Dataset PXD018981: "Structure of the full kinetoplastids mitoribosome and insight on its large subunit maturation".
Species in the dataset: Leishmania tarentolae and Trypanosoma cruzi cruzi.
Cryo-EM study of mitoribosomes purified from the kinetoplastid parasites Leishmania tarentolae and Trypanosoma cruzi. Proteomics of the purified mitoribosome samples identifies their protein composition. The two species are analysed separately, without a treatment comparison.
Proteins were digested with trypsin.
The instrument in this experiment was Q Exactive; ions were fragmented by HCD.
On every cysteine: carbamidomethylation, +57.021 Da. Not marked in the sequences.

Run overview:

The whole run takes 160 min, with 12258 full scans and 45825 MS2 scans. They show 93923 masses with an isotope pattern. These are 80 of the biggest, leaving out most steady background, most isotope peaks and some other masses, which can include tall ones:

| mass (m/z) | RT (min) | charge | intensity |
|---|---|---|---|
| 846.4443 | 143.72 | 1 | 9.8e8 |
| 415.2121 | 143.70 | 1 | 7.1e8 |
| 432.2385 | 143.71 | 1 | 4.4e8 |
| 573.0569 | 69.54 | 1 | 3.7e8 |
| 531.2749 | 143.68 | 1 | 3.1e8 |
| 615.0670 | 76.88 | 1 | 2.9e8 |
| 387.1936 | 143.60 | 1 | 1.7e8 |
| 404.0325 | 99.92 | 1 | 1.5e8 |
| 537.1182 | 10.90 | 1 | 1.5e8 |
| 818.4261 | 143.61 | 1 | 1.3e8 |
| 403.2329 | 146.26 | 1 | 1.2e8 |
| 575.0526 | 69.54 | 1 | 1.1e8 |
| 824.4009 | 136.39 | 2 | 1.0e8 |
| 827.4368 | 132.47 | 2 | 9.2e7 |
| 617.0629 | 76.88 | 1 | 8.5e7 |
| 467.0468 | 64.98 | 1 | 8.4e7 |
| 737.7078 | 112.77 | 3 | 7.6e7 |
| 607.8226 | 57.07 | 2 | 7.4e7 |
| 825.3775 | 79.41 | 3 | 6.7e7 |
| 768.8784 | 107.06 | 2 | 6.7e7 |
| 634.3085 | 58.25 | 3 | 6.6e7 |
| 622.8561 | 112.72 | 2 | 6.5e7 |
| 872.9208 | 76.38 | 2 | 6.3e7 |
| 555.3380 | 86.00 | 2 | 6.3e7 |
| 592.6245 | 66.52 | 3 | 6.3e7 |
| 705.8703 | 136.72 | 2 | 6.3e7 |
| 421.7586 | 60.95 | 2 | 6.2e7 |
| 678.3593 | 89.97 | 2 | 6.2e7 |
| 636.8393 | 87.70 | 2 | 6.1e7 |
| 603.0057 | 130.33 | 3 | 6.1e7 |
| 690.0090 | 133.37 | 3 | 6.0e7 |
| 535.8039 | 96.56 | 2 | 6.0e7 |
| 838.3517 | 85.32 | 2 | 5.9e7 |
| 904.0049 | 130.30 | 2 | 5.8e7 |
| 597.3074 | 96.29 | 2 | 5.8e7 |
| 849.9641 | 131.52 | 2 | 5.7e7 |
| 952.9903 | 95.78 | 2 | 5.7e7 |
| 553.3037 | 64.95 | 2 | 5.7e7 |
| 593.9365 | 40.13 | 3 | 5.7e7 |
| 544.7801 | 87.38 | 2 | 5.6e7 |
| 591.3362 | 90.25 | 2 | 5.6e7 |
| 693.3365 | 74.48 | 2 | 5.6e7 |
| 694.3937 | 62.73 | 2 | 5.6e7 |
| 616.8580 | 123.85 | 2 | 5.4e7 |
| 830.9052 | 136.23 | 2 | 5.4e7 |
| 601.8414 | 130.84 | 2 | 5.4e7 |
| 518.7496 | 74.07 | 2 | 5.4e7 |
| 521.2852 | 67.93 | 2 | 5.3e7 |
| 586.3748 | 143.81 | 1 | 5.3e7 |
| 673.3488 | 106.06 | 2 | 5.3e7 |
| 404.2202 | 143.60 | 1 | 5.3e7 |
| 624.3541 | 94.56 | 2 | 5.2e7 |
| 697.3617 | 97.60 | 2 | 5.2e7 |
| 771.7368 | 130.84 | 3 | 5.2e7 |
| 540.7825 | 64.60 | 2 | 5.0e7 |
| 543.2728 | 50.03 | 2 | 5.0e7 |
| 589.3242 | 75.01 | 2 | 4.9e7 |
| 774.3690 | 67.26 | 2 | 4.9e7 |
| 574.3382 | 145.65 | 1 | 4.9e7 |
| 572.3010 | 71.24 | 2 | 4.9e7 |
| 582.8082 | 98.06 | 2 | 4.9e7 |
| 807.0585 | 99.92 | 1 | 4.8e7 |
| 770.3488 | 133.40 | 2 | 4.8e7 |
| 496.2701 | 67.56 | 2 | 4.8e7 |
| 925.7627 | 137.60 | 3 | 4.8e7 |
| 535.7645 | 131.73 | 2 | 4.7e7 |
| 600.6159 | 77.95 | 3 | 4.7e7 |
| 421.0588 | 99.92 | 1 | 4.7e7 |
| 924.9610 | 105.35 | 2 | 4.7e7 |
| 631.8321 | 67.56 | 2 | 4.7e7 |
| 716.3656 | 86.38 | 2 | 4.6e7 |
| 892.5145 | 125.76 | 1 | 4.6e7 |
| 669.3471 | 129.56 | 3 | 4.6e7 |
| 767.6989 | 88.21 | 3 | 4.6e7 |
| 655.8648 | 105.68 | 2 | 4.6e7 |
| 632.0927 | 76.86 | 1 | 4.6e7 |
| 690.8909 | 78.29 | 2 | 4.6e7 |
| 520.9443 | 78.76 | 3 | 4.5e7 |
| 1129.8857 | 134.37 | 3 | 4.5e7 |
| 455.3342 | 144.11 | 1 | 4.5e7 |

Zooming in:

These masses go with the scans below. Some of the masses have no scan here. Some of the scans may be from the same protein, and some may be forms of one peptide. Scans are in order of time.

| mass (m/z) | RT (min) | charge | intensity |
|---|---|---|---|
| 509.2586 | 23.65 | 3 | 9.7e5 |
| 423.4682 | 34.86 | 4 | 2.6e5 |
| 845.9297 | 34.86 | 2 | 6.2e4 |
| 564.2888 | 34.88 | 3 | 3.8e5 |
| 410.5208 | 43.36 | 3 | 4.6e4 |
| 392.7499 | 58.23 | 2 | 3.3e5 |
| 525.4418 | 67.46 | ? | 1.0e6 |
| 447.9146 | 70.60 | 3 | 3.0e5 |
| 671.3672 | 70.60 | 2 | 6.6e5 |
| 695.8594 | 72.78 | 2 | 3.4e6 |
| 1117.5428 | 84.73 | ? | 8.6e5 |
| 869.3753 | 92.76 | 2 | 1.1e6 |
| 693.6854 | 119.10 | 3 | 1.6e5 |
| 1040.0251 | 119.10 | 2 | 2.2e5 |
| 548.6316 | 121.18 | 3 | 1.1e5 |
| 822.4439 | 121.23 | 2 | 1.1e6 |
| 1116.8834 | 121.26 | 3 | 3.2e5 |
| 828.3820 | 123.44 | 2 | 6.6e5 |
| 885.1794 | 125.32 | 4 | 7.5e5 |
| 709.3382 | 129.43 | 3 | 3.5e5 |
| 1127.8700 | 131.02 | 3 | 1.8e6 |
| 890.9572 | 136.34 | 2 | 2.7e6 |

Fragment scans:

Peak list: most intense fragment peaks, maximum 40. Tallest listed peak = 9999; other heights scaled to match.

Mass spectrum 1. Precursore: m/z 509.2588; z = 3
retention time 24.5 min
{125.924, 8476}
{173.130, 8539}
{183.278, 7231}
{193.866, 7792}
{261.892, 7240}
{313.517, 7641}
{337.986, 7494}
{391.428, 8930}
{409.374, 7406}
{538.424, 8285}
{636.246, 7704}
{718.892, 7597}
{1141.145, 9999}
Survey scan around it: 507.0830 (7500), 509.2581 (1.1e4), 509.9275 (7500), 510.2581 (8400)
Fragment assignments: no assignments
Matches: unassigned

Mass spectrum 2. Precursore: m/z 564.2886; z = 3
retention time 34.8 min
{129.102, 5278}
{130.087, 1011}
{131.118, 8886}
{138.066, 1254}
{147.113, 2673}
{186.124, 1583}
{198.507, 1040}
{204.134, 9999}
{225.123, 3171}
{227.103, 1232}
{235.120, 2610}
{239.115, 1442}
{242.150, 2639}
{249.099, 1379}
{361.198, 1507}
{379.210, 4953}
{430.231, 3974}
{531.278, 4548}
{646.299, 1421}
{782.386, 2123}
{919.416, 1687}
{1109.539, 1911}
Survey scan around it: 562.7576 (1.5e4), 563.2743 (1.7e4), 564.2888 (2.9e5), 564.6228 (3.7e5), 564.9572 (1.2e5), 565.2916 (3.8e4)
Fragment assignments: 204.13 y2, 129.10 y1-H2O, 379.21 b3, 531.28 y5, 430.23 y4, 225.12 b2-NH3, 147.11 y1, 242.15 b2, 235.12 internal HP, 186.12 y2-H2O, 361.20 b3-H2O, 646.30 y6, 227.10 internal PE, 130.09 y1-NH3
Matches:
* LQHPGRQEVDTPEGK [0.99]

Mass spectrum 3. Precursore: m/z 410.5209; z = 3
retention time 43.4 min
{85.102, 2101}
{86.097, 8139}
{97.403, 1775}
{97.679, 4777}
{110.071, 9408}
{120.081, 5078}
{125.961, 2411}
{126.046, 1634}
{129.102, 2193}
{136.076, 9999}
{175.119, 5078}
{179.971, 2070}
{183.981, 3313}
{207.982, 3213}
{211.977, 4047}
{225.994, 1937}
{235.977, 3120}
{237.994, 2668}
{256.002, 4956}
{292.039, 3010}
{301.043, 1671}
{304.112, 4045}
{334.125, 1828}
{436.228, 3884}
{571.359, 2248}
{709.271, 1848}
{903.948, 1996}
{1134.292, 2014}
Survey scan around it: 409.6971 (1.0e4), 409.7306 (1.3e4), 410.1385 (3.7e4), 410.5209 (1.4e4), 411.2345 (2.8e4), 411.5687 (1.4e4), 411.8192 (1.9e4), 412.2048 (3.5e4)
Fragment assignments: 110.07 H immonium, 86.10 L/I immonium, 175.12 y1, 436.23 b4
Matches:
* NIAHCTDWGR [0.30]

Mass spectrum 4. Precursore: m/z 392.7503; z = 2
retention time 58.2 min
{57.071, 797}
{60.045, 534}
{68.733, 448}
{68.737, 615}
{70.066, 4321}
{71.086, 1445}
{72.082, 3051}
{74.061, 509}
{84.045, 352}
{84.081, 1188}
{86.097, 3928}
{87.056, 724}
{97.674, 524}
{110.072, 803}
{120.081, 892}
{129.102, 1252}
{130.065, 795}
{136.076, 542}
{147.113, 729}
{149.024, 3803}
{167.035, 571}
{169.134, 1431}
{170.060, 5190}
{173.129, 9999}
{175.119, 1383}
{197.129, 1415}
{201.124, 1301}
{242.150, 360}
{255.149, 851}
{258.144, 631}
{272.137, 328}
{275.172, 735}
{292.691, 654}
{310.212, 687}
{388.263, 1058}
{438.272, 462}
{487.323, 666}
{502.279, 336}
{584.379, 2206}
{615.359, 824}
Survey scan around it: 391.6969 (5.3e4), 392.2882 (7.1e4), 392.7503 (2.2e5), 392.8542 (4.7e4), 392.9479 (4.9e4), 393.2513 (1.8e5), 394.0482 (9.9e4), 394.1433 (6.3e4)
Fragment assignments: 173.13 a2, 70.07 P immonium, 86.10 L/I immonium, 72.08 V immonium, 584.38 y5, 169.13 internal PV-CO, 197.13 internal PV, 201.12 b2, 129.10 y1-H2O, 84.08 K-NH3 immonium, 275.17 y2, 147.11 y1, 310.21 internal LPV, 487.32 y4, 292.69 y5++, 258.14 y2-NH3, 60.05 a1, 438.27 internal PVLQ, 242.15 internal LQ, 84.05 Q-NH3 immonium
Matches:
* SLPVLQK [0.98]

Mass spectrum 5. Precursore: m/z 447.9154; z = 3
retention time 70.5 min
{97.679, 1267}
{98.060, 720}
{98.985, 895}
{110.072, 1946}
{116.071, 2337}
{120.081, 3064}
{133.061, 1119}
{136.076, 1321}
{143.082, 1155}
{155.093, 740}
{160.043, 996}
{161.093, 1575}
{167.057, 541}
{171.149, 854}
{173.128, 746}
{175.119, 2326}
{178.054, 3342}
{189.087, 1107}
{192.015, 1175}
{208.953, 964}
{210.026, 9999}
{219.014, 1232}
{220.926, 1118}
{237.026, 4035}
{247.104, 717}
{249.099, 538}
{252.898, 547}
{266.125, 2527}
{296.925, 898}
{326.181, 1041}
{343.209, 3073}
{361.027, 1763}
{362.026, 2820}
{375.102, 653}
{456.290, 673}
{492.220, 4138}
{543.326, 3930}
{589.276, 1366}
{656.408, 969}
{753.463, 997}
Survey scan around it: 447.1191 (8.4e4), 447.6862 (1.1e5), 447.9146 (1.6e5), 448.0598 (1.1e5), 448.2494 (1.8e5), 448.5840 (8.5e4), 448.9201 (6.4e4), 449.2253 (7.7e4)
Fragment assignments: 492.22 b4, 543.33 y5, 343.21 y3, 266.13 b2, 175.12 y1, 110.07 H immonium, 589.28 b5, 326.18 y3-NH3, 753.46 y7, 656.41 y6, 456.29 y4, 249.10 b2-NH3
Matches:
* HQPEPPLSLPAR [0.99]

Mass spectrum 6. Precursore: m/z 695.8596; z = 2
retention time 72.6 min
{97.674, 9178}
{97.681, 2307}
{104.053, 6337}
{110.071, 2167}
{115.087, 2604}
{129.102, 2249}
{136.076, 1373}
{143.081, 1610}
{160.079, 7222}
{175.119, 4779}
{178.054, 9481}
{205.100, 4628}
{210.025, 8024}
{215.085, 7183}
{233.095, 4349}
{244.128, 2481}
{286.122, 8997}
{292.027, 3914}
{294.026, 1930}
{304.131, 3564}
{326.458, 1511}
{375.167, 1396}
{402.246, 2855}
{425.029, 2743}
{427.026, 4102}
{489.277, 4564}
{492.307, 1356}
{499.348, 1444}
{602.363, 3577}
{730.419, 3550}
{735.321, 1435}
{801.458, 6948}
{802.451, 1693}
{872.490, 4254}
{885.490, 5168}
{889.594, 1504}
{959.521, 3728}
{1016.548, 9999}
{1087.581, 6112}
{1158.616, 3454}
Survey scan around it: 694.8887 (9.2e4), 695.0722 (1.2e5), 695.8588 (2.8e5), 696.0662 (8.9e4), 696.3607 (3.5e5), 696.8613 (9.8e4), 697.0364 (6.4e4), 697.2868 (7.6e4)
Fragment assignments: 1016.55 y10, 286.12 b3-H2O, 215.09 b2-H2O, 801.46 y7, 104.05 M immonium, 1087.58 y11, 175.12 y1, 205.10 a2, 489.28 y4, 233.10 b2, 872.49 y8, 959.52 y9, 602.36 y5, 304.13 b3, 730.42 y6, 1158.62 y12, 402.25 y3, 115.09 internal AA-CO, 244.13 internal TAA, 143.08 internal AA, 375.17 b4
Matches:
* MTAAGSAAQLSQVR [0.99]

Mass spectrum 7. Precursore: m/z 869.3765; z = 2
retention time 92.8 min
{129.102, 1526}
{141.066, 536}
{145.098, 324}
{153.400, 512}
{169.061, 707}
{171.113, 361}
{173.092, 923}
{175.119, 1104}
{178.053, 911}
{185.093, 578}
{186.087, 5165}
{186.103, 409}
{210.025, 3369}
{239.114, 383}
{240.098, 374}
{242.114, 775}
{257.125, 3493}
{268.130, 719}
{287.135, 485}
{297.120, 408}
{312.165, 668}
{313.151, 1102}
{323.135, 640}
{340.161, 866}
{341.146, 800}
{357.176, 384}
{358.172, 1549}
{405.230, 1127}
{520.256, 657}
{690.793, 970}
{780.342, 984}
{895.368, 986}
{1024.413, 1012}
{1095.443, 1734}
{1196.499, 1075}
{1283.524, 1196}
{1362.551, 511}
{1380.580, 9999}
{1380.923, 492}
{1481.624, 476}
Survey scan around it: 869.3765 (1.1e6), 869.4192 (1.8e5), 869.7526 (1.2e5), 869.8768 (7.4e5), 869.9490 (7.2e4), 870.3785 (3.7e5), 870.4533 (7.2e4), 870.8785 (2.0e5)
Fragment assignments: 1380.58 y12, 186.09 b2, 257.13 b3, 1095.44 y9, 358.17 b4, 1283.52 y11, 405.23 y3, 175.12 y1, 1196.50 y10, 1024.41 y8, 895.37 y7, 780.34 y6, 690.79 y12++, 173.09 internal AT, 340.16 b4-H2O, 341.15 b4-NH3, 169.06 b2-NH3, 520.26 y4, 185.09 internal PS, 287.14 internal NAT, 1481.62 y13, 357.18 internal ATPS, 239.11 b3-H2O, 240.10 b3-NH3, 145.10 internal AT-CO
Matches:
* ANATPSTAEDMEDVMR [0.99]

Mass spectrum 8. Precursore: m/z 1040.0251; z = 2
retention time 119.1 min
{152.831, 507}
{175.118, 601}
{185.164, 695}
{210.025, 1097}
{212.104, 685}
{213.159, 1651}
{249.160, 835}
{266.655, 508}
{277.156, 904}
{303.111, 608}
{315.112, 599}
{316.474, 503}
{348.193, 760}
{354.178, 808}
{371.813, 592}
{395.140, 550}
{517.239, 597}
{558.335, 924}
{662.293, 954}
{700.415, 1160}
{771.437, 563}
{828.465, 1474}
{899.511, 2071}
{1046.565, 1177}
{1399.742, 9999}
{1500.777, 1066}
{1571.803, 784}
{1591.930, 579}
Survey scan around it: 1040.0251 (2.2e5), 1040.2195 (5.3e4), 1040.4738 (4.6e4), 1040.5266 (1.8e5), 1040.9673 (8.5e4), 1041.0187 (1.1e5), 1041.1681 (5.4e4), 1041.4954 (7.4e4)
Fragment assignments: 1399.74 y14, 899.51 y10, 828.47 y9, 1046.57 y11, 700.42 y7, 1500.78 y15, 662.29 b6-H2O, 558.34 y5, 277.16 b2, 249.16 a2, 354.18 internal PQQ, 1571.80 y16, 348.19 b3, 303.11 internal ACA, 175.12 y1, 771.44 y8, 395.14 internal YAC
Matches:
* LYACATPQQFAGAAAAAQLR [0.99]

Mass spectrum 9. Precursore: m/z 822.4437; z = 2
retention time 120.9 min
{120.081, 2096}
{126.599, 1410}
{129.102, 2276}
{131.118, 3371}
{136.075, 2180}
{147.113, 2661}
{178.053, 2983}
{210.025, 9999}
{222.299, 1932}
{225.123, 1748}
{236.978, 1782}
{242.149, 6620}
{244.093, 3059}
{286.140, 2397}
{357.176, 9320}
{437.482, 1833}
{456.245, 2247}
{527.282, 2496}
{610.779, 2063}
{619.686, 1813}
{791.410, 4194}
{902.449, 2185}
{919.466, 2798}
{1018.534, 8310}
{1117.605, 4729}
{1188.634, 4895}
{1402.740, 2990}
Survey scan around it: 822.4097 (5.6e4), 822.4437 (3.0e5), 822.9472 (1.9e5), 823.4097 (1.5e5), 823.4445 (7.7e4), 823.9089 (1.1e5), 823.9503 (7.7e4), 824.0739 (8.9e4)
Fragment assignments: 357.18 b3, 1018.53 y9, 242.15 b2, 1188.63 y11, 1117.61 y10, 791.41 y7, 244.09 internal QD, 1402.74 y13, 919.47 y8, 147.11 y1, 527.28 b5, 286.14 internal DVA, 129.10 y1-H2O, 456.25 b4, 902.45 y8-NH3, 225.12 b2-NH3
Matches:
* LQDVAVVQSAMQNLK [0.99]

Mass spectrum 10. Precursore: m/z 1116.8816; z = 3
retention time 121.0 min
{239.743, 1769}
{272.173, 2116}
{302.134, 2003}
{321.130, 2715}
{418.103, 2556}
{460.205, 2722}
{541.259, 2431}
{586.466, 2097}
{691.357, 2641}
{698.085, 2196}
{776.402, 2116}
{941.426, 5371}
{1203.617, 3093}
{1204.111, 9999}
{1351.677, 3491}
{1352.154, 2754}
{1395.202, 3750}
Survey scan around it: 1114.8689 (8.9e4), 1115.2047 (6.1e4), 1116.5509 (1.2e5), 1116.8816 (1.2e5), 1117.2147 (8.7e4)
Fragment assignments: 1204.11 y23++ isotope, 941.43 b10, 1203.62 y23++, 460.21 b5, 541.26 b6-H2O, 272.17 y2, 302.13 b3
Matches:
* ATEASVSSAHPAALSAAETVDSASSSSFWLRPR at M+2 [0.60]

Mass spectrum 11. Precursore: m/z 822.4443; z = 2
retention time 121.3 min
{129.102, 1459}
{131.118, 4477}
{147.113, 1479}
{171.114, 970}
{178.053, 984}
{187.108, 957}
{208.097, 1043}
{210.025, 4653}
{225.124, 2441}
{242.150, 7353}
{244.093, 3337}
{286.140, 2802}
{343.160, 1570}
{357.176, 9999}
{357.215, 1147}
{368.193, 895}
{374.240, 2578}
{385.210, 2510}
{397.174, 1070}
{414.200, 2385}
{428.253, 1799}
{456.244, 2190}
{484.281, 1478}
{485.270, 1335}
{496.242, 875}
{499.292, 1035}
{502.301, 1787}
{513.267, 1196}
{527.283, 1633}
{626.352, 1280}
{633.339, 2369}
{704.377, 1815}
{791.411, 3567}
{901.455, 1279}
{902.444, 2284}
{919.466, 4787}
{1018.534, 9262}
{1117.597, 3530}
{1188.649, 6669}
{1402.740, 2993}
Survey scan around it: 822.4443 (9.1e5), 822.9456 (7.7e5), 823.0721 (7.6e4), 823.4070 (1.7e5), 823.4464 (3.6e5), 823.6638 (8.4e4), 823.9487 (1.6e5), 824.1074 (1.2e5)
Same precursor as scan 9 and at about the same time. Recurring here: scan 9's b5, y1, y7, y8, y9, y10, y11 and y13.
Fragment assignments: 357.18 b3, 1018.53 y9, 242.15 b2, 1188.65 y11, 919.47 y8, 791.41 y7, 1117.60 y10, 244.09 internal QD, 1402.74 y13, 286.14 internal DVA, 374.24 y3, 385.21 internal DVAV, 225.12 b2-NH3, 414.20 internal QDVA, 633.34 y5, 902.44 y8-NH3, 456.24 b4, 704.38 y6, 428.25 a4, 502.30 y4, 527.28 b5, 343.16 internal QDV, 147.11 y1, 129.10 y1-H2O, 485.27 y4-NH3, 626.35 b6, 901.46 y8-H2O, 357.22 y3-NH3, 499.29 a5, 171.11 internal VA
Matches:
* LQDVAVVQSAMQNLK [0.99]

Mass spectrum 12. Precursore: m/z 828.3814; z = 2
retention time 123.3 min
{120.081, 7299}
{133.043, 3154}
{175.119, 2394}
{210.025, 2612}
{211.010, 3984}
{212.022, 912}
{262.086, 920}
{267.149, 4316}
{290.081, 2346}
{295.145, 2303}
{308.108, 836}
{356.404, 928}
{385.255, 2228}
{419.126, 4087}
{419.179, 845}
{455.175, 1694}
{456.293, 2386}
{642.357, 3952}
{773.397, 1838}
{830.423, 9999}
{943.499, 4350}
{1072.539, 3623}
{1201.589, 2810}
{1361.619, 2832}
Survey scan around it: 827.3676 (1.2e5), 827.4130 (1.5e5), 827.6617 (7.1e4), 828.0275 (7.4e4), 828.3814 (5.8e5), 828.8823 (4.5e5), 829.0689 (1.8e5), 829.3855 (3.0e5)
Fragment assignments: 830.42 y8, 120.08 F immonium, 943.50 y9, 267.15 a2, 419.13 internal CEE, 642.36 y6, 1072.54 y10, 133.04 C(cam) immonium, 1361.62 y12, 1201.59 y11, 175.12 y1, 456.29 y4, 290.08 internal CE, 295.15 b2, 385.26 y3, 773.40 y7, 455.18 b3, 262.09 internal CE-CO, 308.11 internal FC
Matches:
* FFCEELGMGEAPLR [0.99]

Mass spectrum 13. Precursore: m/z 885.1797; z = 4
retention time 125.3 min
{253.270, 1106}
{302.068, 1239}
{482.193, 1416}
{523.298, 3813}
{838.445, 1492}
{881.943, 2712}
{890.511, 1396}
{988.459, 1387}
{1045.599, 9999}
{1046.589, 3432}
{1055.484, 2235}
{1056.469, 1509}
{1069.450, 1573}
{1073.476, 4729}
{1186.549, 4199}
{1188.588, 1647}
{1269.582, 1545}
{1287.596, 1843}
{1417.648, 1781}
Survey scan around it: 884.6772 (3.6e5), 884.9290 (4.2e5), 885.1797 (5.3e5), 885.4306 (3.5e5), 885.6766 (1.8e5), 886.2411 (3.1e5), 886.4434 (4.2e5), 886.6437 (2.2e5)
Fragment assignments: 1045.60 y9, 1073.48 b10, 1186.55 b11, 523.30 y9++, 881.94 y17++, 1287.60 b12, 1269.58 b12-H2O, 838.45 y16++
Matches:
* SLFPHSDMSALTESGGGVSSSGANVDPAFASQLRR at M+2 [0.60]

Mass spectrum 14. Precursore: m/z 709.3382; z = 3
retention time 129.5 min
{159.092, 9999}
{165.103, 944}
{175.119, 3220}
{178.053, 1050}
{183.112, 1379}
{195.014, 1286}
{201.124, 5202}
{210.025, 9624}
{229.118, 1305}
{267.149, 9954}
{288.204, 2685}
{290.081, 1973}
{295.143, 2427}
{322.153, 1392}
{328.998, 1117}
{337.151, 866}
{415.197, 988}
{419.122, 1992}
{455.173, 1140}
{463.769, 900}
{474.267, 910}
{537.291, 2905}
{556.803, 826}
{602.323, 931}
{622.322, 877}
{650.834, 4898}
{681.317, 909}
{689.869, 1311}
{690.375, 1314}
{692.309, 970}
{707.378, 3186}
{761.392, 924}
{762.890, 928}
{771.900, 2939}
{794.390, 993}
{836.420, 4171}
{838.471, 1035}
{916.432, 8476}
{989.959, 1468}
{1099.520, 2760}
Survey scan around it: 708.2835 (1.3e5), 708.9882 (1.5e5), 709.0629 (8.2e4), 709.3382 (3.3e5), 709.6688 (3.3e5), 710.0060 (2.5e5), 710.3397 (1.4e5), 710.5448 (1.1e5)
Relative to scan 12, the neutral mass is about 470.24 Da heavier. Shared peaks include scan 12's b2, b3 and y1.
Fragment assignments: 159.09 W immonium, 267.15 a2, 916.43 y15++, 650.83 y11++, 836.42 y14++, 175.12 y1, 707.38 y12++, 771.90 y13++, 295.14 b2, 419.12 internal CEE, 290.08 internal CE, 989.96 y16++, 455.17 b3, 838.47 y6-NH3, 762.89 y13-H2O++, 463.77 y7++, 622.32 y10++, 556.80 y9++
Matches:
* FFCEELGMGEAPLRQWR [0.99]

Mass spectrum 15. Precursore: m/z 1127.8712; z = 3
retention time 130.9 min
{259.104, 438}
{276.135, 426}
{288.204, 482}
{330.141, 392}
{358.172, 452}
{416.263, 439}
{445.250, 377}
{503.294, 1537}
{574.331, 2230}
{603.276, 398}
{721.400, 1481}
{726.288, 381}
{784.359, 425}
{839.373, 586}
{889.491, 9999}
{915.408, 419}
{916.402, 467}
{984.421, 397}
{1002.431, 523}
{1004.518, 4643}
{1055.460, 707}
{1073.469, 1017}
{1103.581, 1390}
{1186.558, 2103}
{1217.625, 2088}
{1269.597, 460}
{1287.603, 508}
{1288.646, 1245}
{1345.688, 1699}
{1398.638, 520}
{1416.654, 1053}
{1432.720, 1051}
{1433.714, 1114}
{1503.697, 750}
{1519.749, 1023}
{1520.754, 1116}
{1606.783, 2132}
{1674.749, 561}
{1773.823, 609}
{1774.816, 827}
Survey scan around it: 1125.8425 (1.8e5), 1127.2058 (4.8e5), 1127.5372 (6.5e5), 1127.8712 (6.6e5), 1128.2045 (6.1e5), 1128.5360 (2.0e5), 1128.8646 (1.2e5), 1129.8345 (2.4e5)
Fragment assignments: 889.49 y8, 1004.52 y9, 574.33 y5, 1606.78 y16, 1186.56 b11, 1217.63 y11, 1345.69 y13, 503.29 y4, 721.40 y6, 1103.58 y10, 1520.75 y15 isotope, 1433.71 y14 isotope, 1416.65 b13, 1432.72 y14, 1519.75 y15, 1073.47 b10, 1774.82 b18 isotope, 1503.70 b14, 1055.46 b10-H2O, 1773.82 b18, 1674.75 b17, 1002.43 b9, 1398.64 b13-H2O, 1287.60 b12, 288.20 y2, 1269.60 b12-H2O, 416.26 y3, 259.10 internal SGGG, 784.36 b7, 915.41 b8, 984.42 b9-H2O, 330.14 internal SGAN, 445.25 b4
Matches:
* SLFPHSDMSALTESGGGVSSSGANVDPAFASQLR at M+2 [0.99]

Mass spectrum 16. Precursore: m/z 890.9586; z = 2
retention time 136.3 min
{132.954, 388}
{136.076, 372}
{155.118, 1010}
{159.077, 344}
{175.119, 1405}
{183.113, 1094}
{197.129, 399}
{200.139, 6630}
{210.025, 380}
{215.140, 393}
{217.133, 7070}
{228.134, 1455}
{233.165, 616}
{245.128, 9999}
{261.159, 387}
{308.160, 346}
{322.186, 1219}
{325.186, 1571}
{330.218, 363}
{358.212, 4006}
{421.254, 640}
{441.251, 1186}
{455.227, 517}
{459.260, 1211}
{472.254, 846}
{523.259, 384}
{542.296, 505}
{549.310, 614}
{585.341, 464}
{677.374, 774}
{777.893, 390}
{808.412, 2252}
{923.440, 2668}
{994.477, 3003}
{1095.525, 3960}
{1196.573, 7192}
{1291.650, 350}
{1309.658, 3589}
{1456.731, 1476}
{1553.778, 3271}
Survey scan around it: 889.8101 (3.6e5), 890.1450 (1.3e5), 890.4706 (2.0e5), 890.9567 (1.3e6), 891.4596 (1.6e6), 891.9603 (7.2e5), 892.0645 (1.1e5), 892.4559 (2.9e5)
Fragment assignments: 245.13 internal PF, 1196.57 y10, 217.13 internal PF-CO, 200.14 a2, 358.21 internal LPF, 1095.53 y9, 1309.66 y11, 1553.78 y13, 994.48 y8, 923.44 y7, 808.41 y6, 325.19 b3, 1456.73 y12, 228.13 b2, 175.12 y1, 322.19 y2, 459.26 internal PFLT, 472.25 b4, 677.37 y5, 421.25 y3, 233.17 internal FL-CO, 549.31 y4, 455.23 b4-NH3, 585.34 b5, 197.13 internal LT-H2O, 215.14 internal LT, 261.16 internal FL, 1291.65 y11-H2O, 308.16 b3-NH3
Matches:
* NLPFLTTADMQQVFR [0.99]

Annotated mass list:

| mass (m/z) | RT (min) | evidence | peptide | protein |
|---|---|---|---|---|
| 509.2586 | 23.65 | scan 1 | unknown | - |
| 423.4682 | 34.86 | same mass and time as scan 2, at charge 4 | LQHPGRQEVDTPEGK | Uncharacterized protein (A0A640KK55) |
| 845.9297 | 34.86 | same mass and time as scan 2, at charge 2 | LQHPGRQEVDTPEGK | Uncharacterized protein (A0A640KK55) |
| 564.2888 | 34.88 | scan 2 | LQHPGRQEVDTPEGK | Uncharacterized protein (A0A640KK55) |
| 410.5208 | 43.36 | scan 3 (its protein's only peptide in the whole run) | NIAHCTDWGR (only a guess) | Putative UDP-glucose:glycoprotein glucosyltransferase (A0A2V2XBA5), if the peptide is right (rests on one peptide) |
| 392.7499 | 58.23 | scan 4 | SLPVLQK | Uncharacterized protein (A0A640KK55) |
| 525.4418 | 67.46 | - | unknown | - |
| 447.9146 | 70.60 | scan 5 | HQPEPPLSLPAR | Uncharacterized protein (A0A640KK55) |
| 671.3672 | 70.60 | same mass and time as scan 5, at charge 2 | HQPEPPLSLPAR | Uncharacterized protein (A0A640KK55) |
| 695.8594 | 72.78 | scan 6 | MTAAGSAAQLSQVR | Uncharacterized protein (A0A640KK55) |
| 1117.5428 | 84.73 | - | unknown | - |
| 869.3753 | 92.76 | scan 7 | ANATPSTAEDMEDVMR | Uncharacterized protein (A0A640KK55) |
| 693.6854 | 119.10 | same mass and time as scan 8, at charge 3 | LYACATPQQFAGAAAAAQLR | Uncharacterized protein (A0A640KK55) |
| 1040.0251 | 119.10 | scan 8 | LYACATPQQFAGAAAAAQLR | Uncharacterized protein (A0A640KK55) |
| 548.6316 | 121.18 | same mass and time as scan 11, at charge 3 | LQDVAVVQSAMQNLK | Uncharacterized protein (A0A640KK55) |
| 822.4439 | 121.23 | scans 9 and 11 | LQDVAVVQSAMQNLK | Uncharacterized protein (A0A640KK55) |
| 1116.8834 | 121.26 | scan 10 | ATEASVSSAHPAALSAAETVDSASSSSFWLRPR at M+2 (uncertain) | Uncharacterized protein (A0A640KK55), if the peptide is right |
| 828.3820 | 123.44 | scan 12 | FFCEELGMGEAPLR | Uncharacterized protein (A0A640KK55) |
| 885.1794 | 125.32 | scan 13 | SLFPHSDMSALTESGGGVSSSGANVDPAFASQLRR at M+2 (uncertain) | Uncharacterized protein (A0A640KK55), if the peptide is right |
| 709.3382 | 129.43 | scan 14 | FFCEELGMGEAPLRQWR | Uncharacterized protein (A0A640KK55) |
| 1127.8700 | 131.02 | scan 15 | SLFPHSDMSALTESGGGVSSSGANVDPAFASQLR at M+2 | Uncharacterized protein (A0A640KK55) |
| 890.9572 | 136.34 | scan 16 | NLPFLTTADMQQVFR | Uncharacterized protein (A0A640KK55) |

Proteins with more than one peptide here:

- Scans 2, 4, 5, 6, 7, 8, 9, 11, 12, 14, 15 and 16: 11 peptides of Uncharacterized protein (LtaPh_1812100, A0A640KK55). These scans cover residues 19-45, 77-93, 183-197, 317-345, 489-500, 509-558 and 560-574 of its 619 residues. Scans 10 and 13 may belong here too.